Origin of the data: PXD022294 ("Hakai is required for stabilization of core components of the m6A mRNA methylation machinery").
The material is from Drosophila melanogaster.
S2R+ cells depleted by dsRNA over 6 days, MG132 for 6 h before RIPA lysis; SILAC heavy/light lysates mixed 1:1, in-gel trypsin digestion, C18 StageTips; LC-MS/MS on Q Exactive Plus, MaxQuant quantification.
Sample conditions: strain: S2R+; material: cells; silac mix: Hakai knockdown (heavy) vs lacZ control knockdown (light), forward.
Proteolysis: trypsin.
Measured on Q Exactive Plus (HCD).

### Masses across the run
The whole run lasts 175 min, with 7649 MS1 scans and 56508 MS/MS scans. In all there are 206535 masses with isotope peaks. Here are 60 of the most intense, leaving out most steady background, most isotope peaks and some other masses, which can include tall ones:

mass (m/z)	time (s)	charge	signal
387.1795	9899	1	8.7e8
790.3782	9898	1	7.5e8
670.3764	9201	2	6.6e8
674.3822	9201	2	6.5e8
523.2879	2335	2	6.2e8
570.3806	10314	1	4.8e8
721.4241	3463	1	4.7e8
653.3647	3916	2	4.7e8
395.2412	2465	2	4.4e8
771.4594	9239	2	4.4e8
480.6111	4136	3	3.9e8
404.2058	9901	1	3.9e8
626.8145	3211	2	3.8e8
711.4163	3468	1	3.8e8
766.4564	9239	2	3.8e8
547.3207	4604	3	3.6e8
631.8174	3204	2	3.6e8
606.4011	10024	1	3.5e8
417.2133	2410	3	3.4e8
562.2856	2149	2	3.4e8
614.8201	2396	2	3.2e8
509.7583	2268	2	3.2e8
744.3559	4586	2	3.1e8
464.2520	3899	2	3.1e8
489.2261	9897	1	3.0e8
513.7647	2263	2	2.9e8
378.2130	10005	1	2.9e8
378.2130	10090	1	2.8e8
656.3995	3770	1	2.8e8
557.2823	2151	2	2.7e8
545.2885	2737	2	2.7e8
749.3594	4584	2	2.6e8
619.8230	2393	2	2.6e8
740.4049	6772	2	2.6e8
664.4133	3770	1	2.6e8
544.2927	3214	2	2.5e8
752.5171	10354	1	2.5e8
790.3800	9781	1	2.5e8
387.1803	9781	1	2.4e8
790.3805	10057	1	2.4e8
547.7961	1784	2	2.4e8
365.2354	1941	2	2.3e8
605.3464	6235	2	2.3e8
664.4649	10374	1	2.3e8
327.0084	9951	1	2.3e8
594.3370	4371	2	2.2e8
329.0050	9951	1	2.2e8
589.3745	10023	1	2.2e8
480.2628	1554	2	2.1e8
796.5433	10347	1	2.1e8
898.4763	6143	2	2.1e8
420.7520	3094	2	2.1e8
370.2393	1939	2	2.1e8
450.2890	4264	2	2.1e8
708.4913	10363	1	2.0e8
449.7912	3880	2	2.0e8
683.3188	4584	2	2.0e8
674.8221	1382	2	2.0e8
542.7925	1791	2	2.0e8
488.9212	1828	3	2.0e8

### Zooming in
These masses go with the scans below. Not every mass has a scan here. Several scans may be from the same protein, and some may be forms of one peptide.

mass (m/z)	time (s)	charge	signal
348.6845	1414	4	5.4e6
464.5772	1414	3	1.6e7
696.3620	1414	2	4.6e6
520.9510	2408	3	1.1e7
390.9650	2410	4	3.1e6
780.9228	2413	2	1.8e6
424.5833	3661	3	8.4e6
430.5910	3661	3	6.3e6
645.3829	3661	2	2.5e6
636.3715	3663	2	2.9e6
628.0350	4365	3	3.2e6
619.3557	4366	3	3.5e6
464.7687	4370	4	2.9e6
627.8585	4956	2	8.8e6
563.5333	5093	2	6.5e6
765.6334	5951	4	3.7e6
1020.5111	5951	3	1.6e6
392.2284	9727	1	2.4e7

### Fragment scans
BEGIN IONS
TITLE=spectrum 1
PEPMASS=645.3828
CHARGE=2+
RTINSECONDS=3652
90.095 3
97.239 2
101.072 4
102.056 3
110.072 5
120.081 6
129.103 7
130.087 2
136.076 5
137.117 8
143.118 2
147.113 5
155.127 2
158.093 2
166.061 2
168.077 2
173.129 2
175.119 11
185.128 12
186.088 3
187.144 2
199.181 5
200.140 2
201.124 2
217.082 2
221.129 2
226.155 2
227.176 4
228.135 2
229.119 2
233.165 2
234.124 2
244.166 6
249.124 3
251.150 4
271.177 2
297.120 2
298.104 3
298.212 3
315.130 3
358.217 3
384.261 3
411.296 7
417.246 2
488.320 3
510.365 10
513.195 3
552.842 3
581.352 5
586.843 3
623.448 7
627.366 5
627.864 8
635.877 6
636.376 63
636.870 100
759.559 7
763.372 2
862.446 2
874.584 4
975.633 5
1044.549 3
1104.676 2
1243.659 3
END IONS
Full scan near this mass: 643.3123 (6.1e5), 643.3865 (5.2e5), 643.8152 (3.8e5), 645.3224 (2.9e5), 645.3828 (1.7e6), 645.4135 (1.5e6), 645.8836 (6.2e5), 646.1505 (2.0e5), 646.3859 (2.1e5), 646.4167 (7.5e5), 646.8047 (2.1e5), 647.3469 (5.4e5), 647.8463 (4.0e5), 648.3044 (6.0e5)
Ions assigned:
185.128: y1 +R(+10)
298.212: y2 +I
411.296: y3 +L
510.365: y4 +V
623.448: y5 +I
759.559: y6 +K(+8)
874.584: y7 +D
975.633: y8 +T
488.320: y8(2+)
1104.676: y9 +E
552.842: y9(2+)
581.352: y10(2+) +G
186.088: b2 +QG
315.130: b3 +E
168.077: b2-18
297.120: b3-18
298.104: b3-17
513.195: b5-18
763.372: b7-17
862.446: b8-17
101.072: a1
158.093: a2
636.376: parent-18(2+)
636.870: parent-17(2+)
199.181: internal-LI-28
217.082: internal-TD
227.176: internal-LI
102.056: immonium E
Possible sequences:
- QGETDK(+8)IVLIR(+10) [0.99]

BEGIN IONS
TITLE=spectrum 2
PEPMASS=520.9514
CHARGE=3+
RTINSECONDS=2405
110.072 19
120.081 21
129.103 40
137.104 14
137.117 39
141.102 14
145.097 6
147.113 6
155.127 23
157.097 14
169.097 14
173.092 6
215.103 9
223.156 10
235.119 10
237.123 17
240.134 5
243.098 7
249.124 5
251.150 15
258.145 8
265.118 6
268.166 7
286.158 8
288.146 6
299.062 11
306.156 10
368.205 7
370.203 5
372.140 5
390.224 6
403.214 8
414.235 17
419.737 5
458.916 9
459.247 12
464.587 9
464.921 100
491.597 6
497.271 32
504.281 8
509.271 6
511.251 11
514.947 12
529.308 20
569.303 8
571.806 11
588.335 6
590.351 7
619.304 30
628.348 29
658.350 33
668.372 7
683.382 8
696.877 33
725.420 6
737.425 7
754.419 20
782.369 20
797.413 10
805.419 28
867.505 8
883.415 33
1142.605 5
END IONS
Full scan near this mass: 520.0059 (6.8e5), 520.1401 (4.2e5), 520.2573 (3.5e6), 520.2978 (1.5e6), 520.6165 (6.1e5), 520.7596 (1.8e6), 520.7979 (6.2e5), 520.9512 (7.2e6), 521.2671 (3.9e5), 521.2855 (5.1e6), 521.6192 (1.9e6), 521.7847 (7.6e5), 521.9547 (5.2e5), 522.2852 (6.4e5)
Ions assigned:
155.127: y1 +K(+8)
529.308: y5
658.350: y6 +E
805.419: y7 +F
403.214: y7(2+)
1142.605: y10 +SNK(+8)
571.806: y10(2+)
628.348: y11(2+) +L
696.877: y12(2+) +H
464.921: y12(3+)
497.271: y13(3+) +P
169.097: b2 +AP
306.156: b3 +H
137.117: y1-18
288.146: b3-18
370.203: b7-17(2+)
141.102: a2
514.947: parent-18(3+)
110.072: immonium H
120.081: immonium F
Possible sequences:
- APHLSNK(+8)FESSSIK(+8) [0.99]

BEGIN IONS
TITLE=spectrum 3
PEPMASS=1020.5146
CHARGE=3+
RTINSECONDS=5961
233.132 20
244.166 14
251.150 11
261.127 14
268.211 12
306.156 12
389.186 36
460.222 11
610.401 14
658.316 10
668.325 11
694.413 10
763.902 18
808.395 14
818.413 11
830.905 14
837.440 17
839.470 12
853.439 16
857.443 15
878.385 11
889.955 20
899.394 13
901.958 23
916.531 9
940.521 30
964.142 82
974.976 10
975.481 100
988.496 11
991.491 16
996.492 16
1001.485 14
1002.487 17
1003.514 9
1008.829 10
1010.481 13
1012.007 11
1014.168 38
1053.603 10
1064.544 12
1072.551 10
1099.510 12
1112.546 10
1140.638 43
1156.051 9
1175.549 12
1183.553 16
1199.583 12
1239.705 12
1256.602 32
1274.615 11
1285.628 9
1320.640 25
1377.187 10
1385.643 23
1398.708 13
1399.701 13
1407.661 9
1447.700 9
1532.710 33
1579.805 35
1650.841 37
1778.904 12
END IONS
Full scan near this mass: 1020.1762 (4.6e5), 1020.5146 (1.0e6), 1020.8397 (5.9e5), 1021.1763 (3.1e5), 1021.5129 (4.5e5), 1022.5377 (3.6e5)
Ions assigned:
694.413: y6
1112.546: y10
1199.583: y11 +S
1256.602: y12 +G
1385.643: y13 +E
1532.710: y14 +F
830.905: y15(2+) +K
1156.051: y21(2+)
1320.640: y24(2+) +SNK
1377.187: y25(2+) +L
964.142: y26(3+) +H
996.492: y27(3+) +P
306.156: b3 +APH
1285.628: b12
1398.708: b13 +I
763.902: b14(2+) +K
837.440: b15(2+) +F
901.958: b16(2+) +E
1447.700: b27-18(2+)
1014.168: parent-18(3+)
1399.701: b13 isotope
Possible sequences:
- APHLSNKFESSSIKFEGSSESDLSTFVK selected as M+1 [0.90]

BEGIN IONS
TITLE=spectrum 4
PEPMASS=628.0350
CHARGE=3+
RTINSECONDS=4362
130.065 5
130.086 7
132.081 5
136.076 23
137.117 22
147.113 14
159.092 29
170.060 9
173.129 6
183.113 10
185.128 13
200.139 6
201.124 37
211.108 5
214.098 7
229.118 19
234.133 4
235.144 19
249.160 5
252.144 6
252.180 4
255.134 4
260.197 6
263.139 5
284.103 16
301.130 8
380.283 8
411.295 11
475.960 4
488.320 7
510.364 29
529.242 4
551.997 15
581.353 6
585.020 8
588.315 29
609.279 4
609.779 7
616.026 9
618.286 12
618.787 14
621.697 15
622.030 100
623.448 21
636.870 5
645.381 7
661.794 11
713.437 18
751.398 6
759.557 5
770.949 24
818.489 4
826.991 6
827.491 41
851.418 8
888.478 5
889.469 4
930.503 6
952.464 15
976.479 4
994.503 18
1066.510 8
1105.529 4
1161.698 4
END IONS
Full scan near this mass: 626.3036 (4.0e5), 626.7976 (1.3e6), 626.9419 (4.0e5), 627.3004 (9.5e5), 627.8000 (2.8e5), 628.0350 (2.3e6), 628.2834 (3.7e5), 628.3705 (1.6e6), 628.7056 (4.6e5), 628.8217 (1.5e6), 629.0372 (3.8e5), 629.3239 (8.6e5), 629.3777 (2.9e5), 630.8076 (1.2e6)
Against scan 1, this peptide measures about 592.33 Da heavier. Recurring here: that scan's y1, y3, y4, y5, y6, y8(2+) and y10(2+).
Ions assigned:
185.128: y1 +R(+10)
411.295: y3 +LI
510.364: y4 +V
623.448: y5 +I
759.557: y6 +K(+8)
380.283: y6(2+)
488.320: y8(2+) +TD
1161.698: y10 +GE
581.353: y10(2+)
645.381: y11(2+) +Q
713.437: y12(2+) +K(+8)
770.949: y13(2+) +D
827.491: y14(2+) +L
551.997: y14(3+)
585.020: y15(3+) +V
229.118: b2 +EV
636.870: y11-17(2+)
818.489: y14-18(2+)
211.108: b2-18
1105.529: b10-18
201.124: a2
622.030: parent-18(3+)
252.144: internal-DK(+8)
Possible sequences:
- EVLDK(+8)QGETDK(+8)IVLIR(+10) [0.99]

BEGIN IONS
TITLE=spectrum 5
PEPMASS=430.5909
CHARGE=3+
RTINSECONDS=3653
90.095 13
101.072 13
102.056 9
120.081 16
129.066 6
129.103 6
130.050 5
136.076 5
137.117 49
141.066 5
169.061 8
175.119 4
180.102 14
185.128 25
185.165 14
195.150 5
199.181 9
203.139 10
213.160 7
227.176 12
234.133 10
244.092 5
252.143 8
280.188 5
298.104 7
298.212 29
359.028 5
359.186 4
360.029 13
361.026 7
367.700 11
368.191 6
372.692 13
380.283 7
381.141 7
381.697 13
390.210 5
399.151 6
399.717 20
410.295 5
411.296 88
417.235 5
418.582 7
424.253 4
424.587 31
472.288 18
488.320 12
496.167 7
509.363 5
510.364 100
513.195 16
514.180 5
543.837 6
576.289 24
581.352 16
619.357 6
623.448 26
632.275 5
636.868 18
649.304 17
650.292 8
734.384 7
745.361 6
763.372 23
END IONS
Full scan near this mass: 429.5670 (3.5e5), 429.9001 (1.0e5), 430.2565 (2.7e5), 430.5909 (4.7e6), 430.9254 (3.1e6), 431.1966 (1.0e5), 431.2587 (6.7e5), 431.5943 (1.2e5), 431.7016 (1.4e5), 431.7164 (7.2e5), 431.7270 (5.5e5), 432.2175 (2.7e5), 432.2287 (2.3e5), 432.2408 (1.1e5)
Same neutral mass as scan 1, at another charge and at about the same time. Recurring here: that scan's y1, y2, y3, y4, y5, y8(2+) and y10(2+).
Ions assigned:
185.128: y1 +R(+10)
298.212: y2 +I
411.296: y3 +L
510.364: y4 +V
623.448: y5 +I
380.283: y6(2+) +K(+8)
488.320: y8(2+) +TD
581.352: y10(2+) +GE
543.837: y9-18(2+)
169.061: b2-17
298.104: b3-17
399.151: b4-17
513.195: b5-18
514.180: b5-17
649.304: b6-18
650.292: b6-17
763.372: b7-17
381.697: b7-18(2+)
101.072: a1
424.587: parent-18(3+)
185.165: internal-IV-28
199.181: internal-LI-28
213.160: internal-IV
227.176: internal-LI
252.143: internal-DK(+8)
102.056: immonium E
Possible sequences:
- QGETDK(+8)IVLIR(+10) [0.99]

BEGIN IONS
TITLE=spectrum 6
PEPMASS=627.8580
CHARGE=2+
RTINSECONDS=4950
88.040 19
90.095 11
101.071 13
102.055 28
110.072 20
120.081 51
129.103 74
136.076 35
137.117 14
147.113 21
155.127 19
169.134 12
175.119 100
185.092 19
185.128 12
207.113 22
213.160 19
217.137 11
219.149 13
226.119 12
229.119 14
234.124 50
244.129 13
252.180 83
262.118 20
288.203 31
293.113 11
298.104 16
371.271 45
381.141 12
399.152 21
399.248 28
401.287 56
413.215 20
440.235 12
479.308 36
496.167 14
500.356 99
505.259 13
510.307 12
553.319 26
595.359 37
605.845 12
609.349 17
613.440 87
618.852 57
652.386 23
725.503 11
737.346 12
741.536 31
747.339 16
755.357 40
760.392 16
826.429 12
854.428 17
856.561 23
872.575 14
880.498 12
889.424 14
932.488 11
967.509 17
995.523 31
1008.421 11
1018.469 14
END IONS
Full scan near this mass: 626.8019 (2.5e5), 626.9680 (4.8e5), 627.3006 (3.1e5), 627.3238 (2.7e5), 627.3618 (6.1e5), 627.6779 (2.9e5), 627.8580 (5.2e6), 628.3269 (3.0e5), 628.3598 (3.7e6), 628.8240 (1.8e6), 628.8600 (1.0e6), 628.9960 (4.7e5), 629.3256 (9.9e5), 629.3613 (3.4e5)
Ions assigned:
175.119: y1 +R
288.203: y2 +I
401.287: y3 +L
500.356: y4 +V
613.440: y5 +I
741.536: y6 +K
371.271: y6(2+)
856.561: y7 +D
479.308: y8(2+) +T
298.104: b3 +(pyro)-QGE
399.152: b4 +T
755.357: b7 +DKI
854.428: b8 +V
967.509: b9 +L
381.141: b4-18
496.167: b5-18
737.346: b7-18
826.429: a8
618.852: parent-18(2+)
213.160: internal-IV
244.129: internal-DK
88.040: immonium D
101.071: immonium Q
102.055: immonium E
Possible sequences:
- (pyro)-QGETDKIVLIR [0.99]

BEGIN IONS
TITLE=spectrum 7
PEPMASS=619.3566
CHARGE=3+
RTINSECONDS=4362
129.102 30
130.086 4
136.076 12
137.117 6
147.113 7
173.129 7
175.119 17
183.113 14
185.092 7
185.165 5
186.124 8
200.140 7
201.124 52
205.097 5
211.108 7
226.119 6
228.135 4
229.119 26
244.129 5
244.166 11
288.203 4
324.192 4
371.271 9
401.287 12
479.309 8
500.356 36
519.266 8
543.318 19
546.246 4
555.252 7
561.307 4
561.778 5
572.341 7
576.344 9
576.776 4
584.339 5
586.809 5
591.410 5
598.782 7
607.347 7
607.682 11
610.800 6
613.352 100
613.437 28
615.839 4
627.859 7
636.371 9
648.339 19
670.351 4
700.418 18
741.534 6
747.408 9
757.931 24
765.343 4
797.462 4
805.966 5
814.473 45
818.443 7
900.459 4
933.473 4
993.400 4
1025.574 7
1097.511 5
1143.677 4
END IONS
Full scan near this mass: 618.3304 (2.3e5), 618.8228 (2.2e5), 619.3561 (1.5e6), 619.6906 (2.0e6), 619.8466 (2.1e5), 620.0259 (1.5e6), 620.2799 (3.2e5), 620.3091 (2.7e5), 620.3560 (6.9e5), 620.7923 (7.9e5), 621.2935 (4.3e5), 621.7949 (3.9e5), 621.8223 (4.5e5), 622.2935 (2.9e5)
Relative to scan 4, this peptide measures about 26.04 Da lighter. The peaks in common include scan 4's b2. Shifted by that mass, divided by the ion's charge: that scan's y12(2+) to 700.418, y13(2+) to 757.931, y14(2+) to 814.473, y14(3+) to 543.318, y15(3+) to 576.344.
Ions assigned:
175.119: y1 +R
288.203: y2 +I
401.287: y3 +L
500.356: y4 +V
613.437: y5 +I
741.534: y6 +K
371.271: y6(2+)
479.309: y8(2+) +TD
1143.677: y10 +GE
572.341: y10(2+)
636.371: y11(2+) +Q
700.418: y12(2+) +K
757.931: y13(2+) +D
814.473: y14(2+) +L
543.318: y14(3+)
576.344: y15(3+) +V
229.119: b2 +EV
627.859: y11-17(2+)
805.966: y14-17(2+)
211.108: b2-18
324.192: b3-18
1097.511: b10-18
201.124: a2
613.352: parent-18(3+)
244.129: internal-DK
Possible sequences:
- EVLDKQGETDKIVLIR [0.99]

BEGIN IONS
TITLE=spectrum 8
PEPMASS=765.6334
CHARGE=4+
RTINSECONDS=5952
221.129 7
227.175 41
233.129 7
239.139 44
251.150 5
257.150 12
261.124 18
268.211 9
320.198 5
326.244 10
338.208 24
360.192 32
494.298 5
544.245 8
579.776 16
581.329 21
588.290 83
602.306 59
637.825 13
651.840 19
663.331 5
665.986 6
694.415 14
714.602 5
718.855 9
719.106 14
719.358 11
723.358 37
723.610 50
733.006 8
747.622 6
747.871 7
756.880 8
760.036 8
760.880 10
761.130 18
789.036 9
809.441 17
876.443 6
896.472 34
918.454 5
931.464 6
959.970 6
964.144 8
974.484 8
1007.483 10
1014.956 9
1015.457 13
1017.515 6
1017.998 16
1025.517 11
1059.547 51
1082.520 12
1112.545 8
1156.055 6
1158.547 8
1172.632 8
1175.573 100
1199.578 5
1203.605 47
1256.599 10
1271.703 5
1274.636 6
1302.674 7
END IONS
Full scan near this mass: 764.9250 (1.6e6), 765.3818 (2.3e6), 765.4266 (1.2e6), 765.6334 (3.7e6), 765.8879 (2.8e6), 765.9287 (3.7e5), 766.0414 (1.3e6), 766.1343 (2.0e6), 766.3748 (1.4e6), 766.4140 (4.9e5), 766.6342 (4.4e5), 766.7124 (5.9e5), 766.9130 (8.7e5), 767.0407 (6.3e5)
Ions assigned:
494.298: y4
581.329: y5 +S
694.415: y6 +L
809.441: y7 +D
896.472: y8 +S
1025.517: y9 +E
1112.545: y10 +S
1199.578: y11 +S
1256.599: y12 +G
974.484: y18(2+)
1017.998: y19(2+) +S
1082.520: y20(2+) +E
1156.055: y21(2+) +F
918.454: y25(3+)
964.144: y26(3+) +H
723.358: y26(4+)
747.622: y27(4+) +P
789.036: b22(3+)
239.139: y4-17(2+)
602.306: b6-18
760.880: parent-18(4+)
761.130: parent-17(4+)
723.610: y26(4+) isotope
747.871: y27(4+) isotope
Possible sequences:
- APHLSNKFESSSIKFEGSSESDLSTFVK selected as M+1 [0.98]

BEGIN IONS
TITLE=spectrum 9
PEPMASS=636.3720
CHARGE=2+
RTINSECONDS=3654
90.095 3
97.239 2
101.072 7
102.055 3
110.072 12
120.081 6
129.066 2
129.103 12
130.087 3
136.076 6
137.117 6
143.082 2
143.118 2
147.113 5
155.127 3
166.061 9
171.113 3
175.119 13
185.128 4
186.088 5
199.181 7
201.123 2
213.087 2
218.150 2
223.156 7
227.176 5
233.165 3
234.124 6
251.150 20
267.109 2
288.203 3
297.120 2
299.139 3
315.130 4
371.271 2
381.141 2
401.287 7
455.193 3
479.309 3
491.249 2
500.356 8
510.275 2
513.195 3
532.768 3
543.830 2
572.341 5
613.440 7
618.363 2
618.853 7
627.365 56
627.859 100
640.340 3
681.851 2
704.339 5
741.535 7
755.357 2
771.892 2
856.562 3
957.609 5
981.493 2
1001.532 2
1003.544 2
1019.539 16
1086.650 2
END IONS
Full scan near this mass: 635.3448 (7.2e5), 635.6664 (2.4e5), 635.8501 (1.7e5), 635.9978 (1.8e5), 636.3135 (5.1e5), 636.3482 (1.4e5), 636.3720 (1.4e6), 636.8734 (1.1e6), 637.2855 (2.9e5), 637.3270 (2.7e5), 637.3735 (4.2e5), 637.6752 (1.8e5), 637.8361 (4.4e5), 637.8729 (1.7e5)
Relative to scan 6, this peptide measures about 17.03 Da heavier. Shared peaks include that scan's y2, y3, y4, y5, y6, y6(2+), y7 and y8(2+). Shifted by that mass: scan 6's b3 to 315.130.
Ions assigned:
175.119: y1 +R
288.203: y2 +I
401.287: y3 +L
500.356: y4 +V
613.440: y5 +I
741.535: y6 +K
371.271: y6(2+)
856.562: y7 +D
957.609: y8 +T
479.309: y8(2+)
1086.650: y9 +E
543.830: y9(2+)
572.341: y10(2+) +G
186.088: b2 +QG
315.130: b3 +E
297.120: b3-18
513.195: b5-18
755.357: b7-17
101.072: a1
627.365: parent-18(2+)
627.859: parent-17(2+)
199.181: internal-LI-28
227.176: internal-LI
102.055: immonium E
Possible sequences:
- QGETDKIVLIR [0.99]

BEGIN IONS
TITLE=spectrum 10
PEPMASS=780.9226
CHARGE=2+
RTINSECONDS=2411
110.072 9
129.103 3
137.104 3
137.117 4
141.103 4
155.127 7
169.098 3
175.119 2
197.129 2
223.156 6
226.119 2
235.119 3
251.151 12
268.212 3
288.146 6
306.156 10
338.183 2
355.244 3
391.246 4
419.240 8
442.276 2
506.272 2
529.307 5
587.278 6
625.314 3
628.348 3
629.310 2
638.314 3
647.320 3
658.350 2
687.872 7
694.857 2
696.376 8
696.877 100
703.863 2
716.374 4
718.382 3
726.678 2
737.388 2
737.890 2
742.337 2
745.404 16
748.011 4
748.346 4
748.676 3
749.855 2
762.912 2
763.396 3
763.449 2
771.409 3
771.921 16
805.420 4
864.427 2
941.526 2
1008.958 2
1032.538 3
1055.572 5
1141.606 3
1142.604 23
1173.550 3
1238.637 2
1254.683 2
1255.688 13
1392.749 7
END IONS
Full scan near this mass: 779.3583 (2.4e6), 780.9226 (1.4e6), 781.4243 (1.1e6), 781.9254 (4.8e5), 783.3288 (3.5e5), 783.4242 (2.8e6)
Same neutral mass as scan 2, at another charge and at about the same time. Shared peaks include that scan's b3, y1, y5, y6, y7, y10, y11(2+) and y12(2+).
Ions assigned:
155.127: y1 +K(+8)
268.212: y2 +I
355.244: y3 +S
442.276: y4 +S
529.307: y5 +S
658.350: y6 +E
805.420: y7 +F
941.526: y8 +K(+8)
1055.572: y9 +N
1142.604: y10 +S
1255.688: y11 +L
628.348: y11(2+)
1392.749: y12 +H
696.877: y12(2+)
745.404: y13(2+) +P
169.098: b2 +AP
306.156: b3 +H
419.240: b4 +L
506.272: b5 +S
1032.538: b9
647.320: b12(2+) +SSS
703.863: b13(2+) +I
137.117: y1-18
687.872: y12-18(2+)
288.146: b3-18
638.314: b12-18(2+)
694.857: b13-18(2+)
141.103: a2
391.246: a4
771.921: parent-18(2+)
223.156: internal-HL-28
235.119: internal-PH
251.151: internal-HL
338.183: internal-HLS
110.072: immonium H
Possible sequences:
- APHLSNK(+8)FESSSIK(+8) [0.99]

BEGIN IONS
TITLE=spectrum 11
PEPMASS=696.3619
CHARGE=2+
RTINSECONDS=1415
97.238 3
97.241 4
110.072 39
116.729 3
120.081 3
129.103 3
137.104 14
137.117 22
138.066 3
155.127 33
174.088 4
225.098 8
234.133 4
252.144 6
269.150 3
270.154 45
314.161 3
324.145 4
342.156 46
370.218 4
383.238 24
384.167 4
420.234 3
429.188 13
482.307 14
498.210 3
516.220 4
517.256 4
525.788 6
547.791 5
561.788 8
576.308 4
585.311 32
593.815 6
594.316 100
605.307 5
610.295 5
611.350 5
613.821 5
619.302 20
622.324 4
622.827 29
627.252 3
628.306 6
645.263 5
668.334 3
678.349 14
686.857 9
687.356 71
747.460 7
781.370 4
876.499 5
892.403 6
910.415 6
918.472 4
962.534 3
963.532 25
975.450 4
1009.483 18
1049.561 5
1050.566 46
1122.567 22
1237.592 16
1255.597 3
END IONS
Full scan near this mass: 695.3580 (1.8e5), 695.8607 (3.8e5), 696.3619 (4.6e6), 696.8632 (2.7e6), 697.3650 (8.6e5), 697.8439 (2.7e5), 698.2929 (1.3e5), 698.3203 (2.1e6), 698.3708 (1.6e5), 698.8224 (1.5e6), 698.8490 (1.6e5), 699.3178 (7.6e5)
Ions assigned:
155.127: y1 +K(+8)
270.154: y2 +D
383.238: y3 +L
482.307: y4 +V
611.350: y5 +E
747.460: y6 +K(+8)
876.499: y7 +E
963.532: y8 +S
1050.566: y9 +S
525.788: y9(2+)
594.316: y10(2+) +H
622.827: y11(2+) +G
342.156: b3 +FGH
429.188: b4 +S
516.220: b5 +S
645.263: b6 +E
781.370: b7 +K(+8)
910.415: b8 +E
1009.483: b9 +V
1122.567: b10 +L
561.788: b10(2+)
1237.592: b11 +D
619.302: b11(2+)
137.117: y1-18
252.144: y2-18
585.311: y10-18(2+)
613.821: y11-18(2+)
324.145: b3-18
498.210: b5-18
627.252: b6-18
892.403: b8-18
610.295: b11-18(2+)
314.161: a3
687.356: parent-18(2+)
225.098: internal-HS
110.072: immonium H
120.081: immonium F
Possible sequences:
- FGHSSEK(+8)EVLDK(+8) [0.99]

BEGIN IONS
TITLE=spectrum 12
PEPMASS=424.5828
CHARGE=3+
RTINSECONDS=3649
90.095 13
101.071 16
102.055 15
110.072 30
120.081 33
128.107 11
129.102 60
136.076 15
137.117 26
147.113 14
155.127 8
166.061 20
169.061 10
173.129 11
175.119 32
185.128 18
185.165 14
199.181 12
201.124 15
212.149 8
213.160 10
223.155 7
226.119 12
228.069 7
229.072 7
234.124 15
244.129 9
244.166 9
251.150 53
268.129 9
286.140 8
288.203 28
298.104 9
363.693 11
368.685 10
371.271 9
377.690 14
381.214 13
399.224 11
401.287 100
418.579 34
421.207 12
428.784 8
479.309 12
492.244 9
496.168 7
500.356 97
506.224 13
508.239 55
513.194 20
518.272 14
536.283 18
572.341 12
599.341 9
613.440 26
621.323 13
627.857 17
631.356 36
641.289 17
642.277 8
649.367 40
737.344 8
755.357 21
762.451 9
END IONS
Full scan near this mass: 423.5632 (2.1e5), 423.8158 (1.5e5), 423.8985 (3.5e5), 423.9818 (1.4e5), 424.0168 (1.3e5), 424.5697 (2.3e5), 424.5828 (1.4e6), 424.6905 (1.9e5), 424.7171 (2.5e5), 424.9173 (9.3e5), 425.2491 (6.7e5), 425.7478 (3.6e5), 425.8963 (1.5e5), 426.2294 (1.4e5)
Same neutral mass as scan 9, at another charge and at about the same time. Shared peaks include scan 9's y1, y2, y3, y4, y5, y6(2+), y8(2+) and y10(2+).
Ions assigned:
175.119: y1 +R
288.203: y2 +I
401.287: y3 +L
500.356: y4 +V
613.440: y5 +I
371.271: y6(2+) +K
428.784: y7(2+) +D
479.309: y8(2+) +T
572.341: y10(2+) +GE
169.061: b2-17
298.104: b3-17
513.194: b5-18
641.289: b6-18
642.277: b6-17
755.357: b7-17
377.690: b7-18(2+)
101.071: a1
418.579: parent-18(3+)
102.055: immonium E
Possible sequences:
- QGETDKIVLIR [0.99]

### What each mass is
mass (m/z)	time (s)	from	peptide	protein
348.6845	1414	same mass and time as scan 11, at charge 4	FGHSSEK(+8)EVLDK(+8)	ERp60
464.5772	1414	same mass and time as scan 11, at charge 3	FGHSSEK(+8)EVLDK(+8)	ERp60
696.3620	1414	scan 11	FGHSSEK(+8)EVLDK(+8)	ERp60
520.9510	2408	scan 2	APHLSNK(+8)FESSSIK(+8)	ERp60
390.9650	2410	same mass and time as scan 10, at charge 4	APHLSNK(+8)FESSSIK(+8)	ERp60
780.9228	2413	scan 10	APHLSNK(+8)FESSSIK(+8)	ERp60
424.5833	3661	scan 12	QGETDKIVLIR	ERp60
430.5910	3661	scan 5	QGETDK(+8)IVLIR(+10)	ERp60
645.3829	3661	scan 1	QGETDK(+8)IVLIR(+10)	ERp60
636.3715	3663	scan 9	QGETDKIVLIR	ERp60
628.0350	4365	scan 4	EVLDK(+8)QGETDK(+8)IVLIR(+10)	ERp60
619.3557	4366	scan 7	EVLDKQGETDKIVLIR	ERp60
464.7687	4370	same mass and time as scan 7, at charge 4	EVLDKQGETDKIVLIR	ERp60
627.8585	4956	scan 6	(pyro)-QGETDKIVLIR	ERp60
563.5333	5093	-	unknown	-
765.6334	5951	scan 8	APHLSNKFESSSIKFEGSSESDLSTFVK selected as M+1	ERp60
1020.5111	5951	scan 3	APHLSNKFESSSIKFEGSSESDLSTFVK selected as M+1	ERp60
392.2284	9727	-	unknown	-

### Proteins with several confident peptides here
- Scans 1, 2, 3, 4, 5, 6, 7, 8, 9, 10, 11 and 12: 5 peptides of Protein disulfide-isomerase (ERp60, Q3YMU0). These scans cover residues 182-232 of its 489 residues.